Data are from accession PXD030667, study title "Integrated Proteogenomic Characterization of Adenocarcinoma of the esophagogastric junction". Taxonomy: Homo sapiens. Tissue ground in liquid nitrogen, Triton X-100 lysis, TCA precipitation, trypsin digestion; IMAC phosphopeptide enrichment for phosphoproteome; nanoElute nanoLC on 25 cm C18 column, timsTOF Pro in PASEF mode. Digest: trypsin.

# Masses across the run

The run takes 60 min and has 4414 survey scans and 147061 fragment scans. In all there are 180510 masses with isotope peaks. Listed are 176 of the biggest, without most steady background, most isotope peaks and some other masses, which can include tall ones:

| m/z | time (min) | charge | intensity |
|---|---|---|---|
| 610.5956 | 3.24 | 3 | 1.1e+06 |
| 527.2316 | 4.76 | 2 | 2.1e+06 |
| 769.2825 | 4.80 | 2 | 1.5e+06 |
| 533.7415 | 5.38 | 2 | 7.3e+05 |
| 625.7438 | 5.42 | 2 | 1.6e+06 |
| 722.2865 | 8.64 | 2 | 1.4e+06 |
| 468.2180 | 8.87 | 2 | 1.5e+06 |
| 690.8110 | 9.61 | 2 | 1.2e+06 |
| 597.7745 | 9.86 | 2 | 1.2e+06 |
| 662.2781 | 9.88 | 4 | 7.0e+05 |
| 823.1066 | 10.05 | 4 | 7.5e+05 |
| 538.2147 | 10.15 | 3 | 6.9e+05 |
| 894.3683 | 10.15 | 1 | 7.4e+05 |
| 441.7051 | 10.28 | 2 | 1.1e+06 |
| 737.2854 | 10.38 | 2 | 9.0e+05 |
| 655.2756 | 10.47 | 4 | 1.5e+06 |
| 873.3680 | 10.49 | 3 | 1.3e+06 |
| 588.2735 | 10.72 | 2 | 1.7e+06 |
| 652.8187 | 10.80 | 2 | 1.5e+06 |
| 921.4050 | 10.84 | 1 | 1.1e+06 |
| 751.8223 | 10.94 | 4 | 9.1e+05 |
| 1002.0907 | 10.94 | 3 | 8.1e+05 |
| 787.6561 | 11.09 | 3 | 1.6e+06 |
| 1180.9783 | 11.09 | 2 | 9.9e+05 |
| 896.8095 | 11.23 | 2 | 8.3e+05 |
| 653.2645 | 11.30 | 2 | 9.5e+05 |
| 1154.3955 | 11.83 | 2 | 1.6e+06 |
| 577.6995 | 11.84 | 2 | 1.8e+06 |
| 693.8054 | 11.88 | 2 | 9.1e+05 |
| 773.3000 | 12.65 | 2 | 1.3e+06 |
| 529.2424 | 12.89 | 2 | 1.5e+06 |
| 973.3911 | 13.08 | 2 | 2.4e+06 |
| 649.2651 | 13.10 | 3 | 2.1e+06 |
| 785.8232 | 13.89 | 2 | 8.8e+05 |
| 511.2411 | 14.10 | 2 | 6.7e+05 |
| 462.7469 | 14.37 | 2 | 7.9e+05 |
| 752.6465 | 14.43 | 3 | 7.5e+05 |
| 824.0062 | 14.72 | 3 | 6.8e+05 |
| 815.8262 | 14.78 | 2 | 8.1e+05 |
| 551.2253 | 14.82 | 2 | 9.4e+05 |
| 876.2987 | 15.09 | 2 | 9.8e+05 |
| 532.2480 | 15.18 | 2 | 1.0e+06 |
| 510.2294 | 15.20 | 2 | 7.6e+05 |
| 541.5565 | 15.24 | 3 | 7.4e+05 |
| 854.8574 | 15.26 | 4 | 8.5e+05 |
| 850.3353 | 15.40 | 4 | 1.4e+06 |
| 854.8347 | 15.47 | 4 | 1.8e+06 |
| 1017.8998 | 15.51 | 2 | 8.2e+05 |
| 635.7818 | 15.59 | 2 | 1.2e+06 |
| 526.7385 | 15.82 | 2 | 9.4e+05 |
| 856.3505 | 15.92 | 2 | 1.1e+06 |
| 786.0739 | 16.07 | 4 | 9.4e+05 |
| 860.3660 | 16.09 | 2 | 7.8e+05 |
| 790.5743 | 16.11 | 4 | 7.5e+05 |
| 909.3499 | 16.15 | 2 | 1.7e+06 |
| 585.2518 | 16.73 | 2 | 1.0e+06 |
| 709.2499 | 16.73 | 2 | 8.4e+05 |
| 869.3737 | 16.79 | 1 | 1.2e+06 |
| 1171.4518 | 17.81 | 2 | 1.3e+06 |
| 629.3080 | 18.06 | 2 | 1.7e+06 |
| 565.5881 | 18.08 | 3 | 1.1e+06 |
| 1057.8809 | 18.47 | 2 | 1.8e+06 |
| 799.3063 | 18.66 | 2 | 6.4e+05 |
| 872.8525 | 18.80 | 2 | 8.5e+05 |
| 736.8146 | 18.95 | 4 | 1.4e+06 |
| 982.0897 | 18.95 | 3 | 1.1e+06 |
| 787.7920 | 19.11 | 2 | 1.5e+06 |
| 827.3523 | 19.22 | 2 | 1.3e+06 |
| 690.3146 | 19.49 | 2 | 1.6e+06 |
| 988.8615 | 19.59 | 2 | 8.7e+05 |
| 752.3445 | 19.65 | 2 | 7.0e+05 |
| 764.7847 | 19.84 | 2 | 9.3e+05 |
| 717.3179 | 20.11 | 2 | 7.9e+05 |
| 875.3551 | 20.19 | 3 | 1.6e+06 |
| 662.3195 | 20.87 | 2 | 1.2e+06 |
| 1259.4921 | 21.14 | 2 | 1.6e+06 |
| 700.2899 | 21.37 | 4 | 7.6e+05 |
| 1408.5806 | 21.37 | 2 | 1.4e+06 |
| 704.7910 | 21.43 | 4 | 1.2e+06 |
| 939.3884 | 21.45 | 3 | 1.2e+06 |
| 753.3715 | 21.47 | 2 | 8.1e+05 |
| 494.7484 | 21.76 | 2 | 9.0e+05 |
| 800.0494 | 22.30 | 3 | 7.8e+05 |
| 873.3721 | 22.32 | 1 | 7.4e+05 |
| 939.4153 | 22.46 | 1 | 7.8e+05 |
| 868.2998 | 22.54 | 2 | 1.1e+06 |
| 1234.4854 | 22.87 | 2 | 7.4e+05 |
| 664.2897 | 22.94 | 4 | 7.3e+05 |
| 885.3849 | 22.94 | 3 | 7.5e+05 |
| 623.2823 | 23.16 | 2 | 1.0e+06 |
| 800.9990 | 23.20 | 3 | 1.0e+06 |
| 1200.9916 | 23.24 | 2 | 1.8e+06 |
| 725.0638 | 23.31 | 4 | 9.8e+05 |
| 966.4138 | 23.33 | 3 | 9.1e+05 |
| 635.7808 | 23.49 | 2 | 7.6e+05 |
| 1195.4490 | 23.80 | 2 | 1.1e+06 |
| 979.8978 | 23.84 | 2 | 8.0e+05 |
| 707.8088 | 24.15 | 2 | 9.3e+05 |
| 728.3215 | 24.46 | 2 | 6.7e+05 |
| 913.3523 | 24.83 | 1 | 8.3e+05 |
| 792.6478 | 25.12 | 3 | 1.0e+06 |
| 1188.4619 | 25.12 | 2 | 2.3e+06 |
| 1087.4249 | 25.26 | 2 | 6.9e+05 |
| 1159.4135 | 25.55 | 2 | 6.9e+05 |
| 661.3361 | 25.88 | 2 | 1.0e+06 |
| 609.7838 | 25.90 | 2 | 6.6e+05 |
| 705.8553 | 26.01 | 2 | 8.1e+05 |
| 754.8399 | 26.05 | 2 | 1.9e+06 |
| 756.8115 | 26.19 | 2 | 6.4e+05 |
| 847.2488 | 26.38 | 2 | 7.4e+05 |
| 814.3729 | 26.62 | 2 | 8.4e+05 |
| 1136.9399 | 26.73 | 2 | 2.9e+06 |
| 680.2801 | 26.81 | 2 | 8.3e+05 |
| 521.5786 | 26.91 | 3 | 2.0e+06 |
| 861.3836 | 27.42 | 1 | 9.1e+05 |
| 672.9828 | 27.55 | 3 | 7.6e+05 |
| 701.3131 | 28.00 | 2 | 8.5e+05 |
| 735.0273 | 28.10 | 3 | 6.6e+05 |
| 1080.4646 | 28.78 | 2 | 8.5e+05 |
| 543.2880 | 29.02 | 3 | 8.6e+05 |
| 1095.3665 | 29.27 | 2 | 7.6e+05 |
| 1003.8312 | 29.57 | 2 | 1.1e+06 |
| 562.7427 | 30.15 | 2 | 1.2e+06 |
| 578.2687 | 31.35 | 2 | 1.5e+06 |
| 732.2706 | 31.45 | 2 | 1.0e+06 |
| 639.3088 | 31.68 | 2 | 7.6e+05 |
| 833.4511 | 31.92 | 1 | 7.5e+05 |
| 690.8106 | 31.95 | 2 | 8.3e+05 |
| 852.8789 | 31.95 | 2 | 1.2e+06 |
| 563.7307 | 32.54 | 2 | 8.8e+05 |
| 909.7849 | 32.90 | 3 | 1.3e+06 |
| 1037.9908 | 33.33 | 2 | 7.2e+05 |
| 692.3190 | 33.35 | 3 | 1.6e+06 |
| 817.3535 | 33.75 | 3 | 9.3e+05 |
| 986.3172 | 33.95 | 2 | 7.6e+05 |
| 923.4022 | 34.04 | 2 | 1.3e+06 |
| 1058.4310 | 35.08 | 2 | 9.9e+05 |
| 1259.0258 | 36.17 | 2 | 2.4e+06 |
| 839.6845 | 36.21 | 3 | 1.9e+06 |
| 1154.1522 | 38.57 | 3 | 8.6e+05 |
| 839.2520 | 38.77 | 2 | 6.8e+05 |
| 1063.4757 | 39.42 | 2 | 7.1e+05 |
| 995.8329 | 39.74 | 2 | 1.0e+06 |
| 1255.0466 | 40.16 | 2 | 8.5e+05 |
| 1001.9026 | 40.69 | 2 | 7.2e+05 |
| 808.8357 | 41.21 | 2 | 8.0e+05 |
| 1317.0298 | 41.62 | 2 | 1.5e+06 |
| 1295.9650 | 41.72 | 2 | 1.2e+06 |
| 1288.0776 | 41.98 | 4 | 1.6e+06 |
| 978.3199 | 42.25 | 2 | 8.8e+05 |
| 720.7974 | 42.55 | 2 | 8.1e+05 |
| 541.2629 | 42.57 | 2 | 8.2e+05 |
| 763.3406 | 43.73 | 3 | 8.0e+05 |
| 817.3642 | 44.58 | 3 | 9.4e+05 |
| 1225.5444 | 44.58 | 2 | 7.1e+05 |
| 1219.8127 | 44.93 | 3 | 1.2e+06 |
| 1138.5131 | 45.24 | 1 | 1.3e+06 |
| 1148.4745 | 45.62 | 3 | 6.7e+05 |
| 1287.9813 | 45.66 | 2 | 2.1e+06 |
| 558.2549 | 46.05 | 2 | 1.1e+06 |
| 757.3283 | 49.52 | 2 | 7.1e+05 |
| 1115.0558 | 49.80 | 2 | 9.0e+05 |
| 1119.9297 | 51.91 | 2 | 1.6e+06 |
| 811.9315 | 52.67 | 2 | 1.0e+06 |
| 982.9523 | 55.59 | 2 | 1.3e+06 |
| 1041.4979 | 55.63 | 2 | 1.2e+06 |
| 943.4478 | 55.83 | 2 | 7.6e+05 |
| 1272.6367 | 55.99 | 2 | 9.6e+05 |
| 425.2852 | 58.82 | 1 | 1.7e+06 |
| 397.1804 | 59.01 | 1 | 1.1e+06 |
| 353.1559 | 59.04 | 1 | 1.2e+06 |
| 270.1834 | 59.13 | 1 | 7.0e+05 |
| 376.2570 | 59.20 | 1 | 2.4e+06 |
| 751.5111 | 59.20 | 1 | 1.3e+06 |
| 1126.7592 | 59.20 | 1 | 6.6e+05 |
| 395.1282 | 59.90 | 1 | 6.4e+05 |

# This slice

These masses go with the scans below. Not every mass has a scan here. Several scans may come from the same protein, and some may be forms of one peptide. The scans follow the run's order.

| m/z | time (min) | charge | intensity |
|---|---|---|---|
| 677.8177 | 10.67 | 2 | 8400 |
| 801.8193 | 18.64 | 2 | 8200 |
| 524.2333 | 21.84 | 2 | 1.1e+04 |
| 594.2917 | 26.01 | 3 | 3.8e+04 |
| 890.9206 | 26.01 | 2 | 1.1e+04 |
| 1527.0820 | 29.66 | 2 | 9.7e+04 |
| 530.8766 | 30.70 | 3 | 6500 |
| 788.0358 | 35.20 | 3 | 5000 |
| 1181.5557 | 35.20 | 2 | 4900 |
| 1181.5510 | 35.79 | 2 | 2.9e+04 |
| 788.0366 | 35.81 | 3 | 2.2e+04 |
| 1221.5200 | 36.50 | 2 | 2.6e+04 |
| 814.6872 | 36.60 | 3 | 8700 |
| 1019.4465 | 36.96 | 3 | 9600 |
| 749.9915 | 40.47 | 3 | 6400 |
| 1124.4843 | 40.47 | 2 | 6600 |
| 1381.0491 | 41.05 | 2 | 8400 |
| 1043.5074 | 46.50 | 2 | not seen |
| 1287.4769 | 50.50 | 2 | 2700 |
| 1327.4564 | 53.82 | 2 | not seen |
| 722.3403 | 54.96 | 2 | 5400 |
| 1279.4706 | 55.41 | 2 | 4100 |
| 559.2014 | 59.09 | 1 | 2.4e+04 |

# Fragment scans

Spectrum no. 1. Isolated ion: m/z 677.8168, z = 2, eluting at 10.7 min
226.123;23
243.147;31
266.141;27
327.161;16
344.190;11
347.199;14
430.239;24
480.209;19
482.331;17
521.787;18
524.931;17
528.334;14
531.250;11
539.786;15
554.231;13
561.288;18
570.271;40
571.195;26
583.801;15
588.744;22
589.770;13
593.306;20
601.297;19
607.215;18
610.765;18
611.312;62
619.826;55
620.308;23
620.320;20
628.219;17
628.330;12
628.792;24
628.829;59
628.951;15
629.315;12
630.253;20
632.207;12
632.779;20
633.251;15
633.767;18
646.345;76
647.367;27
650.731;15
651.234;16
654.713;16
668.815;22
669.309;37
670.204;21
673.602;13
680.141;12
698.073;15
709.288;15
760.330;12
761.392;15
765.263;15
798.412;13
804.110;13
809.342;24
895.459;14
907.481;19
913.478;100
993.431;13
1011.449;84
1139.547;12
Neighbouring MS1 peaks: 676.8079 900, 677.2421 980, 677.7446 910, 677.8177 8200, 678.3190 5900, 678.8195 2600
Assignment: TNKPST(+79.97)PTTATR (0.75) / TNKPS(+79.97)TPTTATR (0.15)
Identified fragments for the first candidate: 327.161: b3-NH3; 344.190: b3; 347.199: y3; 430.239: y4-H2O; 570.271: y10(2+); 611.312: b6-H3PO4; 628.330: y6-H2O; 628.829: parent-H3PO4(2+); 629.315: y6-NH3; 646.345: y6; 668.815: parent-H2O(2+); 669.309: parent-NH3(2+); 709.288: b6; 809.342: y7-H2O; 913.478: y9-H3PO4; 993.431: y9-H2O; 1011.449: y9; 1139.547: y10

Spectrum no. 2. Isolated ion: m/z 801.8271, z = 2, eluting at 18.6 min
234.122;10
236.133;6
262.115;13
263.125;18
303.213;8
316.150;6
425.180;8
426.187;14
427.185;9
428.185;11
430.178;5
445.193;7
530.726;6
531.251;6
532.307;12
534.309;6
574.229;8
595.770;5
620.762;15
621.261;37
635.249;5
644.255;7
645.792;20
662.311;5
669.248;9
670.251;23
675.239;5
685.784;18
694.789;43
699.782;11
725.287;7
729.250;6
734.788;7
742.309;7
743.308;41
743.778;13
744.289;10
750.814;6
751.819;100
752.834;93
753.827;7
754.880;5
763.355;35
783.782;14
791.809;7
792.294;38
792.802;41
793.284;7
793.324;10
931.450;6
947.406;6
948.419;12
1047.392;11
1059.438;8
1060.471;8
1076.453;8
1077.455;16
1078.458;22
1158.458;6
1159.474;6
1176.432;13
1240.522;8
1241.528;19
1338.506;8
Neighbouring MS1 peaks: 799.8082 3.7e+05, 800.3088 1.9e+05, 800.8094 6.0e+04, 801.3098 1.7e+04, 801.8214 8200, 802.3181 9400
Assignment: DVTEES(+79.97)VTEDDKR (0.98)
Identified fragments: 303.213: y2; 316.150: b3; 427.185: b4-H2O; 445.193: b4; 574.229: b5; 635.249: y10-H2O(2+); 644.255: y10(2+); 645.792: y11-H3PO4(2+); 662.311: y5; 685.784: y11-H2O(2+); 694.789: y11(2+); 752.834: parent-H3PO4(2+); 763.355: y6; 793.324: parent-NH3(2+); 931.450: y8-H3PO4; 1060.471: y9-H3PO4; 1158.458: y9

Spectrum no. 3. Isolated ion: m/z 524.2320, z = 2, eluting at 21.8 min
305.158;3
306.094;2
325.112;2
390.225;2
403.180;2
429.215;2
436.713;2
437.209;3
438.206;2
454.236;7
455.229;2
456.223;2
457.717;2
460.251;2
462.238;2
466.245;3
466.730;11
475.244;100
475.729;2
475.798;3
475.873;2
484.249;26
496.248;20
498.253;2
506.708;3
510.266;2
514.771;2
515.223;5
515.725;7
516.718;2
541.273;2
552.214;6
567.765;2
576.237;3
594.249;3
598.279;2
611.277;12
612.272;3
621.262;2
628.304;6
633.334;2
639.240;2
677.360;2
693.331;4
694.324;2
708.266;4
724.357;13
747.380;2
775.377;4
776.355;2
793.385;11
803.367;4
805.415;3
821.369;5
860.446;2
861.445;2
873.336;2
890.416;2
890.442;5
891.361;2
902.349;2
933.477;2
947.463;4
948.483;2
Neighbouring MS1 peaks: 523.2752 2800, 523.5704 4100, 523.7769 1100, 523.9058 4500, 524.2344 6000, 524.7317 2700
Assignment: RS(+79.97)IDSSFR (0.99)
Identified fragments: 305.158: y2-NH3; 306.094: b2-H2O; 403.180: IDSS internal; 454.236: b4-H3PO4; 475.244: parent-H3PO4(2+); 496.248: y4; 515.223: parent-H2O(2+); 515.725: parent-NH3(2+); 541.273: b5-H3PO4; 552.214: b4; 594.249: y5-NH3; 611.277: y5; 628.304: b6-H3PO4; 639.240: b5; 708.266: b6-H2O; 724.357: y6; 775.377: b7-H3PO4; 793.385: y7-H3PO4; 873.336: b7; 891.361: y7

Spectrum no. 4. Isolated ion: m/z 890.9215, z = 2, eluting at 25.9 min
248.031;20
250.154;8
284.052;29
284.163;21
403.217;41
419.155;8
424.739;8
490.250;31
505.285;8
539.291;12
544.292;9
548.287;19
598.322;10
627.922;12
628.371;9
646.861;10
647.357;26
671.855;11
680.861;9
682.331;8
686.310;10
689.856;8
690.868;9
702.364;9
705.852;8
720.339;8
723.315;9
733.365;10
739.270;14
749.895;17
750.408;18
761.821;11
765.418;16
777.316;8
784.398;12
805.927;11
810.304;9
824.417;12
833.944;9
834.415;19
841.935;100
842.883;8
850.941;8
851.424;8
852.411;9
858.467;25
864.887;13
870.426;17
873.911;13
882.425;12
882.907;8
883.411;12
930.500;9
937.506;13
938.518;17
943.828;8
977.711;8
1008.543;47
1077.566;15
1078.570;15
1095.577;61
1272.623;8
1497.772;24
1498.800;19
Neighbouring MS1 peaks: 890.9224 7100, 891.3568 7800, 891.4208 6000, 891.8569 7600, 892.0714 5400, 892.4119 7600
Assignment: KQS(+79.97)EADLAETRPDLK (0.60)
Identified fragments: 628.371: y5; 739.270: b6; 841.935: parent-H3PO4(2+); 858.467: y7; 882.425: parent-NH3(2+)

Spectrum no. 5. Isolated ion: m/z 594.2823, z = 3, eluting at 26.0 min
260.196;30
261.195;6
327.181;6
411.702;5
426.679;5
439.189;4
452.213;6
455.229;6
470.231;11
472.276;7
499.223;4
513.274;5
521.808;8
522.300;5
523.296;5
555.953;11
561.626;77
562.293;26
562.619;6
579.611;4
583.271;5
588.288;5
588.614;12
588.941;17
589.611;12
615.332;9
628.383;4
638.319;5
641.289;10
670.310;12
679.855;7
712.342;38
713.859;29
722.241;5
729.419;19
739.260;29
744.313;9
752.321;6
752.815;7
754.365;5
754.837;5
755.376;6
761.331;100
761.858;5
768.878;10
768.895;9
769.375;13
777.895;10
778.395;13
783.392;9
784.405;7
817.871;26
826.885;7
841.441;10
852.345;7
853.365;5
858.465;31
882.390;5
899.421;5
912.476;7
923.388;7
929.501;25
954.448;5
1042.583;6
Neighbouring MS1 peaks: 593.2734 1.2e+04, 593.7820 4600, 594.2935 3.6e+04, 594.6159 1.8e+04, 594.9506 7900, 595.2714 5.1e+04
Assignment: KQS(+79.97)EADLAETRPDLK (0.99)
Identified fragments: 260.196: y2; 426.679: b7(2+); 455.229: b4-H3PO4; 470.231: TRPD internal; 472.276: y4; 561.626: parent-H3PO4(3+); 588.288: parent-H2O(3+); 588.614: parent-NH3(3+); 628.383: y5; 641.289: b6-H3PO4; 712.342: b13-H3PO4(2+); 713.859: y13-H3PO4(2+); 722.241: b6-NH3; 729.419: y6; 739.260: b6; 752.321: b13-H2O(2+); 752.815: b13-NH3(2+); 754.365: b7-H3PO4; 761.331: b13(2+); 768.878: b14-H3PO4(2+); 769.375: b14-H3PO4(2+) isotope; 777.895: y14-H3PO4(2+); 778.395: y14-H3PO4(2+) isotope; 817.871: b14(2+); 826.885: y14(2+); 841.441: y7-NH3; 852.345: b7; 858.465: y7; 912.476: y8-NH3; 923.388: b8; 929.501: y8; 954.448: b9-H3PO4; 1042.583: y9

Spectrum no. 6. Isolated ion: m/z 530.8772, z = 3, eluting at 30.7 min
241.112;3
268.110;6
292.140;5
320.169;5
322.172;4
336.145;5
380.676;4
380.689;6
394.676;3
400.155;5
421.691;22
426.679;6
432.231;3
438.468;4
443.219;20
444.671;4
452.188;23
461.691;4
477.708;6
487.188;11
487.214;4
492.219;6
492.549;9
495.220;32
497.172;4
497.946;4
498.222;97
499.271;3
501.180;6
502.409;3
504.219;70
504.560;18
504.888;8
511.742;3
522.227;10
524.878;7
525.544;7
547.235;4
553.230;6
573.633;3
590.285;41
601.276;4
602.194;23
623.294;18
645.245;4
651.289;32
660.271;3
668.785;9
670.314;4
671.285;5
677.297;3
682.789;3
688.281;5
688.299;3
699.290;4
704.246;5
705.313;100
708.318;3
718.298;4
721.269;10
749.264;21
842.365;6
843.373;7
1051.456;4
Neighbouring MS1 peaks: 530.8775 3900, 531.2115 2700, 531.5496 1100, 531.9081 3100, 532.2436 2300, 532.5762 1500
Assignment: RYS(+79.97)DFHDFHMR (0.99)
Identified fragments: 320.169: b2; 394.676: b6-H3PO4(2+); 421.691: y6(2+); 443.219: y3; 452.188: b7-H3PO4(2+); 495.220: y7(2+); 498.222: parent-H3PO4(3+); 501.180: b7(2+); 504.219: b4-H3PO4; 524.878: parent-H2O(3+); 590.285: y4; 602.194: b4; 651.289: b5-H3PO4; 668.785: y10-H3PO4(2+); 688.281: y5-NH3; 705.313: y5; 721.269: a5; 749.264: b5; 842.365: y6

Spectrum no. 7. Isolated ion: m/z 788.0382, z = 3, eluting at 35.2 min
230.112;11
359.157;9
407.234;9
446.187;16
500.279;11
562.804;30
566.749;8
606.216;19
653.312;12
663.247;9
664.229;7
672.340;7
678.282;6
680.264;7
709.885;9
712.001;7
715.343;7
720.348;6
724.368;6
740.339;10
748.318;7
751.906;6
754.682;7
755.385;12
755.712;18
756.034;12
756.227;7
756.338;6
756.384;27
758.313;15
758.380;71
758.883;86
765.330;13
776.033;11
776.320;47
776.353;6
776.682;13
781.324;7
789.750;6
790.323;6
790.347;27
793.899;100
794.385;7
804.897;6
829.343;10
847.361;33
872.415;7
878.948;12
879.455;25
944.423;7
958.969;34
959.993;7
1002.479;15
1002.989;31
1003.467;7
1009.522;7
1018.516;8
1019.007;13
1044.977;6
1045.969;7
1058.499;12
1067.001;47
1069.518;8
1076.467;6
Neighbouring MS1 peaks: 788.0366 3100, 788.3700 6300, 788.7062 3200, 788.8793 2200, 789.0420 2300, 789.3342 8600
Assignment: TQESC(+57.02)GIAPLT(+79.97)PSQSPKPEVR (0.85) / TQESC(+57.02)GIAPLTPSQS(+79.97)PKPEVR (0.15)
Identified fragments for the first candidate: 230.112: b2; 359.157: b3; 446.187: b4; 500.279: y4; 562.804: y10(2+); 606.216: b5; 653.312: y11(2+); 663.247: b6; 755.385: parent-H3PO4(3+); 758.313: b7-H2O; 758.380: y13(2+); 758.883: y13(2+) isotope; 776.320: b7; 793.899: y14(2+); 829.343: b8-H2O; 847.361: b8; 878.948: y16(2+); 879.455: y16(2+) isotope; 944.423: b9; 958.969: y17(2+); 1002.479: y18(2+); 1002.989: y18(2+) isotope; 1044.977: b19(2+); 1058.499: y19-NH3(2+); 1067.001: y19(2+)

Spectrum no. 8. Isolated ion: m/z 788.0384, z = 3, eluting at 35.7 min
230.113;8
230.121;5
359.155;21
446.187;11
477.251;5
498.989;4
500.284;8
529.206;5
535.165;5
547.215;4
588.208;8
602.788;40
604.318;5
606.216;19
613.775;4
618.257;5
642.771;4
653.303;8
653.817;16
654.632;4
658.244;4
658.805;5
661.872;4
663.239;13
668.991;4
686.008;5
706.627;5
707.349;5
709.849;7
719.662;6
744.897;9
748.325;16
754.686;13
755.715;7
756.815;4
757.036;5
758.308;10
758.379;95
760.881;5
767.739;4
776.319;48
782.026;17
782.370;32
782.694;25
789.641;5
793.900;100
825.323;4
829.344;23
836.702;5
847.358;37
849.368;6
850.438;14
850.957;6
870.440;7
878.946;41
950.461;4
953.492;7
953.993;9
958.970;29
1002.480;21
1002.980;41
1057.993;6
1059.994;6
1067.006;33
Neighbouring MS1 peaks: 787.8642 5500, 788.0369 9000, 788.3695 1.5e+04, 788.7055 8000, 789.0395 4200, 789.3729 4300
The same precursor as scan 7. A modification may sit on another residue here, which would move the fragments between the two sites. The peaks in common include scan 7's y4, y11(2+), y13(2+), y14(2+), y16(2+), y17(2+), y18(2+) and y19(2+).
Assignment: TQESC(+57.02)GIAPLTPSQS(+79.97)PKPEVR (0.85) / TQESC(+57.02)GIAPLTPS(+79.97)QSPKPEVR (0.15)
Identified fragments for the first candidate: 230.113: b2; 359.155: b3; 446.187: b4; 500.284: y4; 588.208: b5-H2O; 602.788: y10(2+); 604.318: y11-H3PO4(2+); 606.216: b5; 653.303: y11(2+); 663.239: b6; 709.849: y12(2+); 748.325: a7; 758.308: b7-H2O; 758.379: y13(2+); 776.319: b7; 782.370: parent-NH3(3+); 793.900: y14(2+); 829.344: b8-H2O; 847.358: b8; 850.438: y15(2+); 870.440: y16-NH3(2+); 878.946: y16(2+); 950.461: y17-NH3(2+); 953.492: y18-H3PO4(2+); 953.993: y18-H3PO4(2+) isotope; 958.970: y17(2+); 1002.480: y18(2+); 1002.980: y18(2+) isotope; 1057.993: y19-H2O(2+); 1067.006: y19(2+)

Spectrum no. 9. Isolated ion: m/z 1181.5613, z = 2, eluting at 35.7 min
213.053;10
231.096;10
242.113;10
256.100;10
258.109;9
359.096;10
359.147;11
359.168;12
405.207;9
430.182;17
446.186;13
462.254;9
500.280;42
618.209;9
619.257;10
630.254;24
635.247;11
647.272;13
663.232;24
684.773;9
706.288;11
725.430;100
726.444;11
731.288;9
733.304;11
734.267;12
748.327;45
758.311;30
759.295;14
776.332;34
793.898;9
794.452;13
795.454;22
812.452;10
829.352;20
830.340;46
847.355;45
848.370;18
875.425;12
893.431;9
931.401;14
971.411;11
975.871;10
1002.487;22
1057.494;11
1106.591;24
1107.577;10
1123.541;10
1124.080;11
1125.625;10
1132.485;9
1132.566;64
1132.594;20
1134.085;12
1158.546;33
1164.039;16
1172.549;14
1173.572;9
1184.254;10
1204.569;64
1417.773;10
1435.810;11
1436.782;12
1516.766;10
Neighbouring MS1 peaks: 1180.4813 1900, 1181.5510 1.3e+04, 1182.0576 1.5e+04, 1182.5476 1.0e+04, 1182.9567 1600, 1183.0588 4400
Same neutral mass as scan 8, at another charge and at about the same time. Shared peaks include scan 8's b4, b6, b7, b8, y4, y14(2+) and y18(2+).
Assignment: TQESC(+57.02)GIAPLTPSQS(+79.97)PKPEVR (0.90) / TQESC(+57.02)GIAPLTPS(+79.97)QSPKPEVR (0.10)
Identified fragments for the first candidate: 258.109: QE internal; 446.186: b4; 500.280: y4; 635.247: a6; 663.232: b6; 725.430: y6; 748.327: a7; 758.311: b7-H2O; 759.295: b7-NH3; 776.332: b7; 793.898: y14(2+); 794.452: y7-H3PO4; 829.352: b8-H2O; 830.340: b8-NH3; 847.355: b8; 1002.487: y18(2+); 1057.494: b10; 1106.591: y10-H3PO4; 1132.566: parent-H3PO4(2+); 1158.546: b11; 1172.549: parent-H2O(2+); 1204.569: y10; 1417.773: y13-H3PO4

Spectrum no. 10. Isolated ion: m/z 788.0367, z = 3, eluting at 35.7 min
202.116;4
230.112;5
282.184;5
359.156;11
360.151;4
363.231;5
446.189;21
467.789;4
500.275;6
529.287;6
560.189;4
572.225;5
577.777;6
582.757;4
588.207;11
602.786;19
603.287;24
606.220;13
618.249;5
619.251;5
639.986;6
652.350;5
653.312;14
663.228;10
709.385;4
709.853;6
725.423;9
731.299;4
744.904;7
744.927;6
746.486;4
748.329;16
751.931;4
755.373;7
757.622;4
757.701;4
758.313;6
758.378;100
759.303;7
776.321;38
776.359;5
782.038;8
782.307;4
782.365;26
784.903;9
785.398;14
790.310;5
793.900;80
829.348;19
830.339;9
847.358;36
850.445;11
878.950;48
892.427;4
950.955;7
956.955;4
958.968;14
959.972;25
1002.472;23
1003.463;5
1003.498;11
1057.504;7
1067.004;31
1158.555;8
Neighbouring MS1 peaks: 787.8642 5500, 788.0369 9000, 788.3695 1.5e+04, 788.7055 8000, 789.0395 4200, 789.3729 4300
The same precursor as scan 7. A modification may sit on another residue here, which would move the fragments between the two sites. The peaks in common include scan 7's y4, y11(2+), y13(2+), y14(2+), y16(2+), y17(2+), y18(2+) and y19(2+).
Assignment: TQESC(+57.02)GIAPLTPSQS(+79.97)PKPEVR (0.98)
Identified fragments: 202.116: y3(2+); 230.112: b2; 359.156: b3; 446.189: b4; 500.275: y4; 588.207: b5-H2O; 602.786: y10(2+); 603.287: y10(2+) isotope; 606.220: b5; 653.312: y11(2+); 663.228: b6; 709.385: y13-H3PO4(2+); 709.853: y12(2+); 725.423: y6; 744.904: y14-H3PO4(2+); 748.329: a7; 755.373: parent-H3PO4(3+); 758.313: b7-H2O; 758.378: y13(2+); 759.303: b7-NH3; 776.321: b7; 782.038: parent-H2O(3+); 782.365: parent-NH3(3+); 784.903: y14-H2O(2+); 785.398: y14-NH3(2+); 793.900: y14(2+); 829.348: b8-H2O; 830.339: b8-NH3; 847.358: b8; 850.445: y15(2+); 878.950: y16(2+); 892.427: y7; 958.968: y17(2+); 1002.472: y18(2+); 1003.463: y8-NH3; 1057.504: b10; 1067.004: y19(2+); 1158.555: b11

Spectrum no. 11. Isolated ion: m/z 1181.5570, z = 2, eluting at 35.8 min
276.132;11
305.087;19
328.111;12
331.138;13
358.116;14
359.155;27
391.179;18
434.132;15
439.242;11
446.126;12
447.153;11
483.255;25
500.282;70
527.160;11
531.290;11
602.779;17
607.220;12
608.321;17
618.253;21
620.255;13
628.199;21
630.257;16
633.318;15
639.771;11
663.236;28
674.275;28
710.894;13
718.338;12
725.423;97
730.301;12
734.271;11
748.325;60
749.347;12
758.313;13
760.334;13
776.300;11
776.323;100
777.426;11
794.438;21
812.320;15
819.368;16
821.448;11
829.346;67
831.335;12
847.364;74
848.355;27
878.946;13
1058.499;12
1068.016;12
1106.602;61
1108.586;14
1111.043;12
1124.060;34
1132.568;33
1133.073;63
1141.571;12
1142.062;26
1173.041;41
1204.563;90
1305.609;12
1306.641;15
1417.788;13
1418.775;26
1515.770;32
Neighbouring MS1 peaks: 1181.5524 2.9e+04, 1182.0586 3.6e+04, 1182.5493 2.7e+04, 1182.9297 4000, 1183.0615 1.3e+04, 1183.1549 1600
Same neutral mass as scan 8, in a different charge state and at about the same time. Shared peaks include that scan's b3, b6, b7, b8, y4, y10(2+) and y16(2+).
Assignment: TQESC(+57.02)GIAPLTPSQS(+79.97)PKPEVR (0.98)
Identified fragments: 305.087: SC(+57.02)G internal; 359.155: b3; 434.132: ESC(+57.02)G internal; 483.255: y4-NH3; 500.282: y4; 602.779: y10(2+); 663.236: b6; 725.423: y6; 748.325: a7; 758.313: b7-H2O; 776.323: b7; 794.438: y7-H3PO4; 829.346: b8-H2O; 847.364: b8; 878.946: y16(2+); 1058.499: y19-NH3(2+); 1106.602: y10-H3PO4; 1132.568: parent-H3PO4(2+); 1133.073: parent-H3PO4(2+) isotope; 1173.041: parent-NH3(2+); 1204.563: y10; 1305.609: y11; 1417.788: y13-H3PO4; 1515.770: y13

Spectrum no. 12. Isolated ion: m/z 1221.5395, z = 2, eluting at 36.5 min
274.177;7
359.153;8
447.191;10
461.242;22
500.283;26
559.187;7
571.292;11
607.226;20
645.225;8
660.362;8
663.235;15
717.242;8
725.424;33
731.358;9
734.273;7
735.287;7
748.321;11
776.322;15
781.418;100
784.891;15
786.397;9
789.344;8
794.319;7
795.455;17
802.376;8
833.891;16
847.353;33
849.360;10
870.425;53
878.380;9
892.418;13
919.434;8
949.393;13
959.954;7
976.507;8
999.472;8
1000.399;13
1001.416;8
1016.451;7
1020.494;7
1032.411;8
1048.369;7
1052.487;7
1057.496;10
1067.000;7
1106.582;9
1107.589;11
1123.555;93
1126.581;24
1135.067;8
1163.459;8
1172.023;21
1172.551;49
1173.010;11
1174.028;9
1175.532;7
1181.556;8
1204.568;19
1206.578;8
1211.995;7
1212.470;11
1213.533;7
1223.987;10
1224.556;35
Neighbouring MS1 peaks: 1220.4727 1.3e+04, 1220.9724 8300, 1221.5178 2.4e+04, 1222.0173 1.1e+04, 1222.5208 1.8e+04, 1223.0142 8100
Against scan 9, the neutral mass is about 79.96 Da heavier. The peaks in common include scan 9's b6, b7, b8, b10, y4, y6 and y10. Moved by the same mass, divided by the ion's charge: that scan's y14(2+) to 833.891.
Assignment: TQESC(+57.02)GIAPLT(+79.97)PSQS(+79.97)PKPEVR (0.95)
Identified fragments: 359.153: b3; 500.283: y4; 645.225: b6-H2O; 663.235: b6; 725.424: y6; 776.322: b7; 784.891: y14-H3PO4(2+); 789.344: y13-H2O(2+); 833.891: y14(2+); 847.353: b8; 892.418: y7; 1020.494: y8; 1057.496: b10; 1106.582: y10-H3PO4; 1107.589: y10-H3PO4 isotope; 1172.551: parent-H3PO4(2+); 1204.568: y10

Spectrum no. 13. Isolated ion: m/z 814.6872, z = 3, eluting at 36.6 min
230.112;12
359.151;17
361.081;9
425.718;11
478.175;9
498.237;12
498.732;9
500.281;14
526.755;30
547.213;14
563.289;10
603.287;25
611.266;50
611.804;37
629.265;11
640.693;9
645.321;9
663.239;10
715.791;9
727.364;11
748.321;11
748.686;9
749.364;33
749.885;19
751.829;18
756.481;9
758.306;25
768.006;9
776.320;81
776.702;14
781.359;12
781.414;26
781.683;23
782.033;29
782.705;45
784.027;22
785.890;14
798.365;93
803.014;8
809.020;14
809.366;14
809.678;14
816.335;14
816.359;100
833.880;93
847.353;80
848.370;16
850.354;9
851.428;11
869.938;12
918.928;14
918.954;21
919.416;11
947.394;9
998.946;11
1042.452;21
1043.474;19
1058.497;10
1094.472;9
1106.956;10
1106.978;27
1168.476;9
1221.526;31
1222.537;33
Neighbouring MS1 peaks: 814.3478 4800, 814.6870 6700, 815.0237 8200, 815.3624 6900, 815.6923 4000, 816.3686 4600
Assignment: TQESC(+57.02)GIAPLT(+79.97)PSQS(+79.97)PKPEVR (0.50) / TQESC(+57.02)GIAPLTPS(+79.97)QS(+79.97)PKPEVR (0.30) / TQESC(+57.02)GIAPLT(+79.97)PS(+79.97)QSPKPEVR (0.15)
Identified fragments for the first candidate: 230.112: b2; 359.151: b3; 500.281: y4; 663.239: b6; 748.321: a7; 749.364: y13-H3PO4(2+); 758.306: b7-H2O; 776.320: b7; 782.033: parent-H3PO4(3+); 798.365: y13(2+); 809.020: parent-NH3(3+); 833.880: y14(2+); 847.353: b8; 869.938: y16-H3PO4(2+); 918.928: y16(2+); 998.946: y17(2+); 1042.452: y18(2+); 1106.978: y19(2+)

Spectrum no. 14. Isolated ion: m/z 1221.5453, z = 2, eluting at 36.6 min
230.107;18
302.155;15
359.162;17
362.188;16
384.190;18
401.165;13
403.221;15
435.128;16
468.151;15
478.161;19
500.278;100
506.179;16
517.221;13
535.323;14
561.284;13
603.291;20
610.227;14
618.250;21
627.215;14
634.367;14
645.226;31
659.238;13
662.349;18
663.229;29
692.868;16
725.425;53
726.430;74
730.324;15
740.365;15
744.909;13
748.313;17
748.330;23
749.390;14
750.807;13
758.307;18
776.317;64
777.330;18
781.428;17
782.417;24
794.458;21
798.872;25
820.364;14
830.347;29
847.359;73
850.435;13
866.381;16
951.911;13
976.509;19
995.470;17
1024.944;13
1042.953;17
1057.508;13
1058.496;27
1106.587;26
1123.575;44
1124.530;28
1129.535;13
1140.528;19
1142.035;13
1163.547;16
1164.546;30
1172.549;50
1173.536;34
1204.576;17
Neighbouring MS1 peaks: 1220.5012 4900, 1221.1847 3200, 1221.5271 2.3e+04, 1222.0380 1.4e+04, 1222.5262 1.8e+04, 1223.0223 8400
The same precursor as scan 12 and at about the same time. Shared peaks include scan 12's b3, b6, b7, b8, b10, y4, y6 and y10.
Assignment: TQESC(+57.02)GIAPLT(+79.97)PSQS(+79.97)PKPEVR (0.85)
Identified fragments: 359.162: b3; 403.221: y3; 500.278: y4; 645.226: b6-H2O; 663.229: b6; 725.425: y6; 748.330: a7; 749.390: y13-H3PO4(2+); 758.307: b7-H2O; 776.317: b7; 794.458: y7-H3PO4; 830.347: b8-NH3; 847.359: b8; 1057.508: b10; 1106.587: y10-H3PO4; 1140.528: b11-H3PO4; 1172.549: parent-H3PO4(2+); 1204.576: y10

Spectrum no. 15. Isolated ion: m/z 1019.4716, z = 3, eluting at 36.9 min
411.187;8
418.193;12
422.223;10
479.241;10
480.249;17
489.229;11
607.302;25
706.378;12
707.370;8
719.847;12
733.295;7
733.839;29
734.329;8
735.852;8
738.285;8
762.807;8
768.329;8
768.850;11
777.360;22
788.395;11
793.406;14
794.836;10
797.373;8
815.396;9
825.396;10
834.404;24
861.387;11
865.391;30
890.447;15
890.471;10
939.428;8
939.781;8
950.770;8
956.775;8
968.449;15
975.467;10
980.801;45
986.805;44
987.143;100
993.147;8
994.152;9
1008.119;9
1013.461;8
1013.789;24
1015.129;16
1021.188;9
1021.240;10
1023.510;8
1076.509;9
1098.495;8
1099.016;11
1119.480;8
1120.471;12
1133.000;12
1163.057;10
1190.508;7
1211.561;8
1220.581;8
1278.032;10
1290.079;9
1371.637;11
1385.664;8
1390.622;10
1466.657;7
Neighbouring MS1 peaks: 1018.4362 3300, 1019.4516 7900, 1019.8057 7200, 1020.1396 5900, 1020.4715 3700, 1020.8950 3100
Assignment: T(+79.97)QEPDNLLFYLGSSTASDFLAVEM(+15.99)RR (0.20) / TQEPDNLLFYLGSSTAS(+79.97)DFLAVEM(+15.99)RR (0.15) / TQEPDNLLFYLGSS(+79.97)TASDFLAVEM(+15.99)RR (0.10) / TQEPDNLLFYLGS(+79.97)STASDFLAVEM(+15.99)RR (0.05)
Identified fragments for the first candidate: 607.302: y4; 706.378: y5; 890.471: y7; 986.805: parent-H3PO4(3+); 987.143: parent-H3PO4(3+) isotope; 1013.461: parent-H2O(3+); 1013.789: parent-NH3(3+); 1120.471: b9-H2O

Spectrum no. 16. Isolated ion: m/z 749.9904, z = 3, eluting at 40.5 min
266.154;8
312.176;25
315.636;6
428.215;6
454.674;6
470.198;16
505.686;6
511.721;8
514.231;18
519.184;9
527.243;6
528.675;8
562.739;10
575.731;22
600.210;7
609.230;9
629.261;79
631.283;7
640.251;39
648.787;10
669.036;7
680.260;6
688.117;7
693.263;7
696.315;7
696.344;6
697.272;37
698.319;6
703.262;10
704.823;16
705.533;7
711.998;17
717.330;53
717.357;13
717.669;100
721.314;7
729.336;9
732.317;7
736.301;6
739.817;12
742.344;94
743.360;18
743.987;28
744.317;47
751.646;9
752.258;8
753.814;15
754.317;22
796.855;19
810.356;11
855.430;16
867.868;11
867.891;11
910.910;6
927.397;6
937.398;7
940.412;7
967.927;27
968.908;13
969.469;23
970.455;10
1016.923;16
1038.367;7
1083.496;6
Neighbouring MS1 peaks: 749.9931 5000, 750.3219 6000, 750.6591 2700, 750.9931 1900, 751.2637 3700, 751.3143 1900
Assignment: SKS(+79.97)LC(+57.02)HDEIENLLDSDHR (0.95)
Identified fragments: 312.176: y2; 428.215: y7(2+); 470.198: b8-H3PO4(2+); 514.231: y4; 519.184: b8(2+); 575.731: b9(2+); 629.261: y5; 640.251: b10(2+); 697.272: b11(2+); 704.823: b12-H3PO4(2+); 717.330: parent-H3PO4(3+); 717.669: parent-H3PO4(3+) isotope; 742.344: y6; 743.987: parent-H2O(3+); 744.317: parent-NH3(3+); 753.814: b12(2+); 754.317: b12(2+) isotope; 810.356: b13(2+); 855.430: y7; 867.868: b14(2+); 967.927: y16-H3PO4(2+); 969.469: y8; 1016.923: y16(2+)

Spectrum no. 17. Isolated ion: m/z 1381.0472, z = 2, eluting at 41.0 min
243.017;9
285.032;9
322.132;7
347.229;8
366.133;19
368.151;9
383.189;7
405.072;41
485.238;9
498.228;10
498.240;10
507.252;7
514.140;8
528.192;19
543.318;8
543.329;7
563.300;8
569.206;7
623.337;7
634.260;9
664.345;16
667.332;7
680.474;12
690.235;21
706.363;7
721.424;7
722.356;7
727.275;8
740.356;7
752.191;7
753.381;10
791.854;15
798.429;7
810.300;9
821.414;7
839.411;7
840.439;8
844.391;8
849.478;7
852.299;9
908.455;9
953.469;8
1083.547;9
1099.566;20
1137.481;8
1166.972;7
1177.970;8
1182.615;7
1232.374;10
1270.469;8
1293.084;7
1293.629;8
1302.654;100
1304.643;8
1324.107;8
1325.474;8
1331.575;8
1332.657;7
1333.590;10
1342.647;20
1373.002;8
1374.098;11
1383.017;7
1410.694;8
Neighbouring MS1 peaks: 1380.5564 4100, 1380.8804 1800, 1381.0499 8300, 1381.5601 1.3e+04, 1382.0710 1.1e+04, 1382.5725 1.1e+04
Assignment: no peptide assigned

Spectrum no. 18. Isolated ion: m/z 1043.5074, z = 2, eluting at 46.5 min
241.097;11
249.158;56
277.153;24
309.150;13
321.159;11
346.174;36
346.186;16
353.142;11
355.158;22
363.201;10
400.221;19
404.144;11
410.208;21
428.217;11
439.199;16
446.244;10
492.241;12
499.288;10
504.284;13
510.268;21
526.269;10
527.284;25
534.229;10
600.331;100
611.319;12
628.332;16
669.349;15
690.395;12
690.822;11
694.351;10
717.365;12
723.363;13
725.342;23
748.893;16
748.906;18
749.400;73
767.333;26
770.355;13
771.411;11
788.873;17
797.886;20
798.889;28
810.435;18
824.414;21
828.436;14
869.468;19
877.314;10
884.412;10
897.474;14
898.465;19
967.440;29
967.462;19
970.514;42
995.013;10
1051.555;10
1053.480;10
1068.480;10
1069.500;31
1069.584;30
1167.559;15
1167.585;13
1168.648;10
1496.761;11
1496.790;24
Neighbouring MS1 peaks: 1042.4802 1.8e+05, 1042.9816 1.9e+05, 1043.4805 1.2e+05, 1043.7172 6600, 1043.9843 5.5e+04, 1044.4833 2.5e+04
Assignment: YISQPGSSVVTSLS(+79.97)PGEAVK (0.90)
Identified fragments: 249.158: a2; 277.153: b2; 346.174: b3-H2O; 355.158: PGEA internal; 492.241: b4; 600.331: y6; 669.349: y7-H3PO4; 748.906: y16-H3PO4(2+); 767.333: y7; 788.873: y16-H2O(2+); 797.886: y16(2+); 869.468: y9-H3PO4; 967.440: y9; 970.514: y10-H3PO4; 1068.480: y10; 1069.584: y11-H3PO4; 1167.559: y11; 1168.648: y12-H3PO4; 1496.790: y16-H3PO4

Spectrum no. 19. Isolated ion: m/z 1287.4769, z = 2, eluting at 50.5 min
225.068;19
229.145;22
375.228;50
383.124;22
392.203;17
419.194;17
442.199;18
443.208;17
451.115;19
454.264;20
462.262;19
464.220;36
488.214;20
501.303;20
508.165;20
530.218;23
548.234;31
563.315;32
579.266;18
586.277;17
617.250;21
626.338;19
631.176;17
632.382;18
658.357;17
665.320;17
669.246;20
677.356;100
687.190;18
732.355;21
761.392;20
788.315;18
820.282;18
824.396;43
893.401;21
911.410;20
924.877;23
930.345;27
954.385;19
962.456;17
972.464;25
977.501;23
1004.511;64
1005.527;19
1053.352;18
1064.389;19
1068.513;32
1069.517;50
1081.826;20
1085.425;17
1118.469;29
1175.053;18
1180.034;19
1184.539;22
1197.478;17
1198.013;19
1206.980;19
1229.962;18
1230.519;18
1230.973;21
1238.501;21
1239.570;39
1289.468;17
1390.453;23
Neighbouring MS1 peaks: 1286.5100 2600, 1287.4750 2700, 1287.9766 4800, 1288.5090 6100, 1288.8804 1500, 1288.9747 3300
Assignment: GVDFES(+79.97)SEDDDDDPFM(+15.99)NTSSLR (0.50) / GVDFESS(+79.97)EDDDDDPFM(+15.99)NTSSLR (0.40)
Identified fragments for the first candidate: 375.228: y3; 419.194: b4; 462.262: y4; 530.218: b5-H2O; 548.234: b5; 563.315: y5; 617.250: b6-H3PO4; 677.356: y6; 824.396: y7; 1004.511: y9-CH4SO; 1068.513: y9; 1238.501: parent-H3PO4(2+)

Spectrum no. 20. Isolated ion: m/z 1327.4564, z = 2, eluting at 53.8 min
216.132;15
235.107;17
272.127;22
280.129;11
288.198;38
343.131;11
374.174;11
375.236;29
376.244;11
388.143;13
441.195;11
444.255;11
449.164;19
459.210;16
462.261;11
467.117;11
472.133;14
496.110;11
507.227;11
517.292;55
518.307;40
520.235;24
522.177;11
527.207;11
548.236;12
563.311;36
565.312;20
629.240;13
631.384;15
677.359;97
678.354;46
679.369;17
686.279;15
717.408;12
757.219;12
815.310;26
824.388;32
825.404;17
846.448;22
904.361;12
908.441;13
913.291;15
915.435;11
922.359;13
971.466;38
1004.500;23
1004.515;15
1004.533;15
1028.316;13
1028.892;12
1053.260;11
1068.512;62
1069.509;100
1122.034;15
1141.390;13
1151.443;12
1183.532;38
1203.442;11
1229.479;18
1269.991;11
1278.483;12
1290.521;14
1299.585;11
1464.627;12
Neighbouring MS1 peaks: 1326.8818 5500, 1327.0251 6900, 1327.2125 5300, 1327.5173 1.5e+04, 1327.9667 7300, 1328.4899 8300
Assignment: GVDFES(+79.97)S(+79.97)EDDDDDPFM(+15.99)NTSSLR (0.99)
Identified fragments: 272.127: b3; 288.198: y2; 375.236: y3; 444.255: y4-H2O; 462.261: y4; 520.235: a5; 548.236: b5; 563.311: y5; 677.359: y6; 824.388: y7; 913.291: b8-H3PO4; 971.466: y8; 1004.515: y9-CH4SO; 1028.316: b9-H3PO4; 1068.512: y9; 1183.532: y10; 1278.483: parent-H3PO4(2+); 1464.627: y13-CH4SO

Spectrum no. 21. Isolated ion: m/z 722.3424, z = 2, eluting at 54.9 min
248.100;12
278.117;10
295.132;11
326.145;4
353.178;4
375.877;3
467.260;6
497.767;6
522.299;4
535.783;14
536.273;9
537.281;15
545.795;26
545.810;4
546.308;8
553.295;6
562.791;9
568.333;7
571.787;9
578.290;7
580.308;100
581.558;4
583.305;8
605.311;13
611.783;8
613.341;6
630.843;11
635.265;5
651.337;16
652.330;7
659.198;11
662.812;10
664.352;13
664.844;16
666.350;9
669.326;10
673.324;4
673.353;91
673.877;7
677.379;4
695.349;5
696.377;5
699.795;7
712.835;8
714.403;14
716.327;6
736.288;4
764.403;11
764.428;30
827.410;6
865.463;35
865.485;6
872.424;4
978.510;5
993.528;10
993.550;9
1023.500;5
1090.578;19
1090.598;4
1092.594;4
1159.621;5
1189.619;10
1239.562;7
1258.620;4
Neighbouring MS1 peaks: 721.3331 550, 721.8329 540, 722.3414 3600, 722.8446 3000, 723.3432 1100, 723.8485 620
Assignment: SVS(+79.97)PQTLEAYIR (0.98)
Identified fragments: 353.178: b4-H3PO4; 522.299: y4; 537.281: y9-NH3(2+); 545.795: y9(2+); 580.308: y10-H3PO4(2+); 651.337: y5; 673.353: parent-H3PO4(2+); 764.428: y6; 865.485: y7; 993.528: y8; 1090.598: y9; 1159.621: y10-H3PO4; 1239.562: y10-H2O

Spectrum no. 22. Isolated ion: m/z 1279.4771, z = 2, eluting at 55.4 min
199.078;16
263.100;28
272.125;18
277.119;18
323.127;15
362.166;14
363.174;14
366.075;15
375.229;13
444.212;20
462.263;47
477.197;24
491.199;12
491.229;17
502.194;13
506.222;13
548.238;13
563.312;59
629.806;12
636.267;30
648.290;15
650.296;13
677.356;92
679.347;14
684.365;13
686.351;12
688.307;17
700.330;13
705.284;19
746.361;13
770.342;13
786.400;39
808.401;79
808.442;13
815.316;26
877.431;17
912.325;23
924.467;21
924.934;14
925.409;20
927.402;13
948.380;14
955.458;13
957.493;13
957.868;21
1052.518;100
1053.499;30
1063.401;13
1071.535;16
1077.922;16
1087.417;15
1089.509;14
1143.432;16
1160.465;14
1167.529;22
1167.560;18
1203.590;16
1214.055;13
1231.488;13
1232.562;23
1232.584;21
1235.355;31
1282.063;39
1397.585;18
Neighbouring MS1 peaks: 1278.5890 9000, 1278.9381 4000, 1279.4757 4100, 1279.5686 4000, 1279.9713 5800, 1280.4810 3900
Compared with scan 20, the neutral mass is about 95.96 Da lighter. The peaks in common include that scan's b3, b5, y3, y4, y5 and y6.
Assignment: GVDFESS(+79.97)EDDDDDPFMNTSSLR (0.55) / GVDFES(+79.97)SEDDDDDPFMNTSSLR (0.45)
Identified fragments for the first candidate: 272.125: b3; 375.229: y3; 462.263: y4; 548.238: b5; 563.312: y5; 677.356: y6; 808.401: y7; 955.458: y8; 1052.518: y9; 1063.401: b10-H3PO4; 1167.560: y10; 1397.585: y12

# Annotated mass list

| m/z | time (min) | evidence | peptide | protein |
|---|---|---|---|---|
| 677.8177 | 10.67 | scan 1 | TNKPST(+79.97)PTTATR (site uncertain) | SPAST |
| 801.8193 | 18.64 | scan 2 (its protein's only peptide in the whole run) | DVTEES(+79.97)VTEDDKR | OCC1 (rests on one peptide) |
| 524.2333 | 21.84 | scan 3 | RS(+79.97)IDSSFR | HSPA12B |
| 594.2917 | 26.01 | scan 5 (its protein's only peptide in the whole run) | KQS(+79.97)EADLAETRPDLK | LAYN (rests on one peptide) |
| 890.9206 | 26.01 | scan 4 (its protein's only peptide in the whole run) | KQS(+79.97)EADLAETRPDLK (uncertain) | LAYN, if the peptide is right (rests on one peptide) |
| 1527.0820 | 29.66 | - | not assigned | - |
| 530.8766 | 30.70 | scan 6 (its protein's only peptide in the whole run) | RYS(+79.97)DFHDFHMR | SNX13 (rests on one peptide) |
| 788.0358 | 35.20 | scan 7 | TQESC(+57.02)GIAPLT(+79.97)PSQSPKPEVR (site uncertain) | HSPA12B |
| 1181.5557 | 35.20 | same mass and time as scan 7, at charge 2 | TQESC(+57.02)GIAPLT(+79.97)PSQSPKPEVR (site uncertain) | HSPA12B |
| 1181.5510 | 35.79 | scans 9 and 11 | TQESC(+57.02)GIAPLTPSQS(+79.97)PKPEVR | HSPA12B |
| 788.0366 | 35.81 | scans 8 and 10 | TQESC(+57.02)GIAPLTPSQS(+79.97)PKPEVR | HSPA12B |
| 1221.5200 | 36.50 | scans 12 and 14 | TQESC(+57.02)GIAPLT(+79.97)PSQS(+79.97)PKPEVR | HSPA12B |
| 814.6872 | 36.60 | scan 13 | TQESC(+57.02)GIAPLT(+79.97)PSQS(+79.97)PKPEVR (site uncertain) | HSPA12B |
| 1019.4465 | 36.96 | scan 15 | T(+79.97)QEPDNLLFYLGSSTASDFLAVEM(+15.99)RR (only a guess) | LAMA1, if the peptide is right |
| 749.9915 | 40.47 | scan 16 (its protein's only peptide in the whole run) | SKS(+79.97)LC(+57.02)HDEIENLLDSDHR | CDC25B (rests on one peptide) |
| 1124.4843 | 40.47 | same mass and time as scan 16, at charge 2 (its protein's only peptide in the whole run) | SKS(+79.97)LC(+57.02)HDEIENLLDSDHR | CDC25B (rests on one peptide) |
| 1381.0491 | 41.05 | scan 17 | not assigned | - |
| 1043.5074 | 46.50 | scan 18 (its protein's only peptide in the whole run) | YISQPGSSVVTSLS(+79.97)PGEAVK | MRE11 (rests on one peptide) |
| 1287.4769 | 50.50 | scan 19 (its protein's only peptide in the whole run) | GVDFES(+79.97)SEDDDDDPFM(+15.99)NTSSLR (site uncertain) | MRE11 (rests on one peptide) |
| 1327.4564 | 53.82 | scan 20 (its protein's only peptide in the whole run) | GVDFES(+79.97)S(+79.97)EDDDDDPFM(+15.99)NTSSLR | MRE11 (rests on one peptide) |
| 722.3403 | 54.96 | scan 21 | SVS(+79.97)PQTLEAYIR | SPAST |
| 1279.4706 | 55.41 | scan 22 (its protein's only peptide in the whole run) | GVDFESS(+79.97)EDDDDDPFMNTSSLR (site uncertain) | MRE11 (rests on one peptide) |
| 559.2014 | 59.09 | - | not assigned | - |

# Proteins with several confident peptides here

- Scans 1 and 21: 2 peptides of Spastin (SPAST, Q9UBP0). These scans cover residues 298-309 and 595-606 of its 616 residues.
- Scans 3, 7, 8, 9, 10, 11, 12, 13 and 14: 2 peptides of Heat shock 70 kDa protein 12B (HSPA12B, Q96MM6). These scans cover residues 32-52 and 275-282 of its 686 residues.
- Scans 18, 19, 20 and 22: 2 peptides of Double-strand break repair protein MRE11 (MRE11, P49959). These scans cover residues 262-281 and 683-704 of its 708 residues.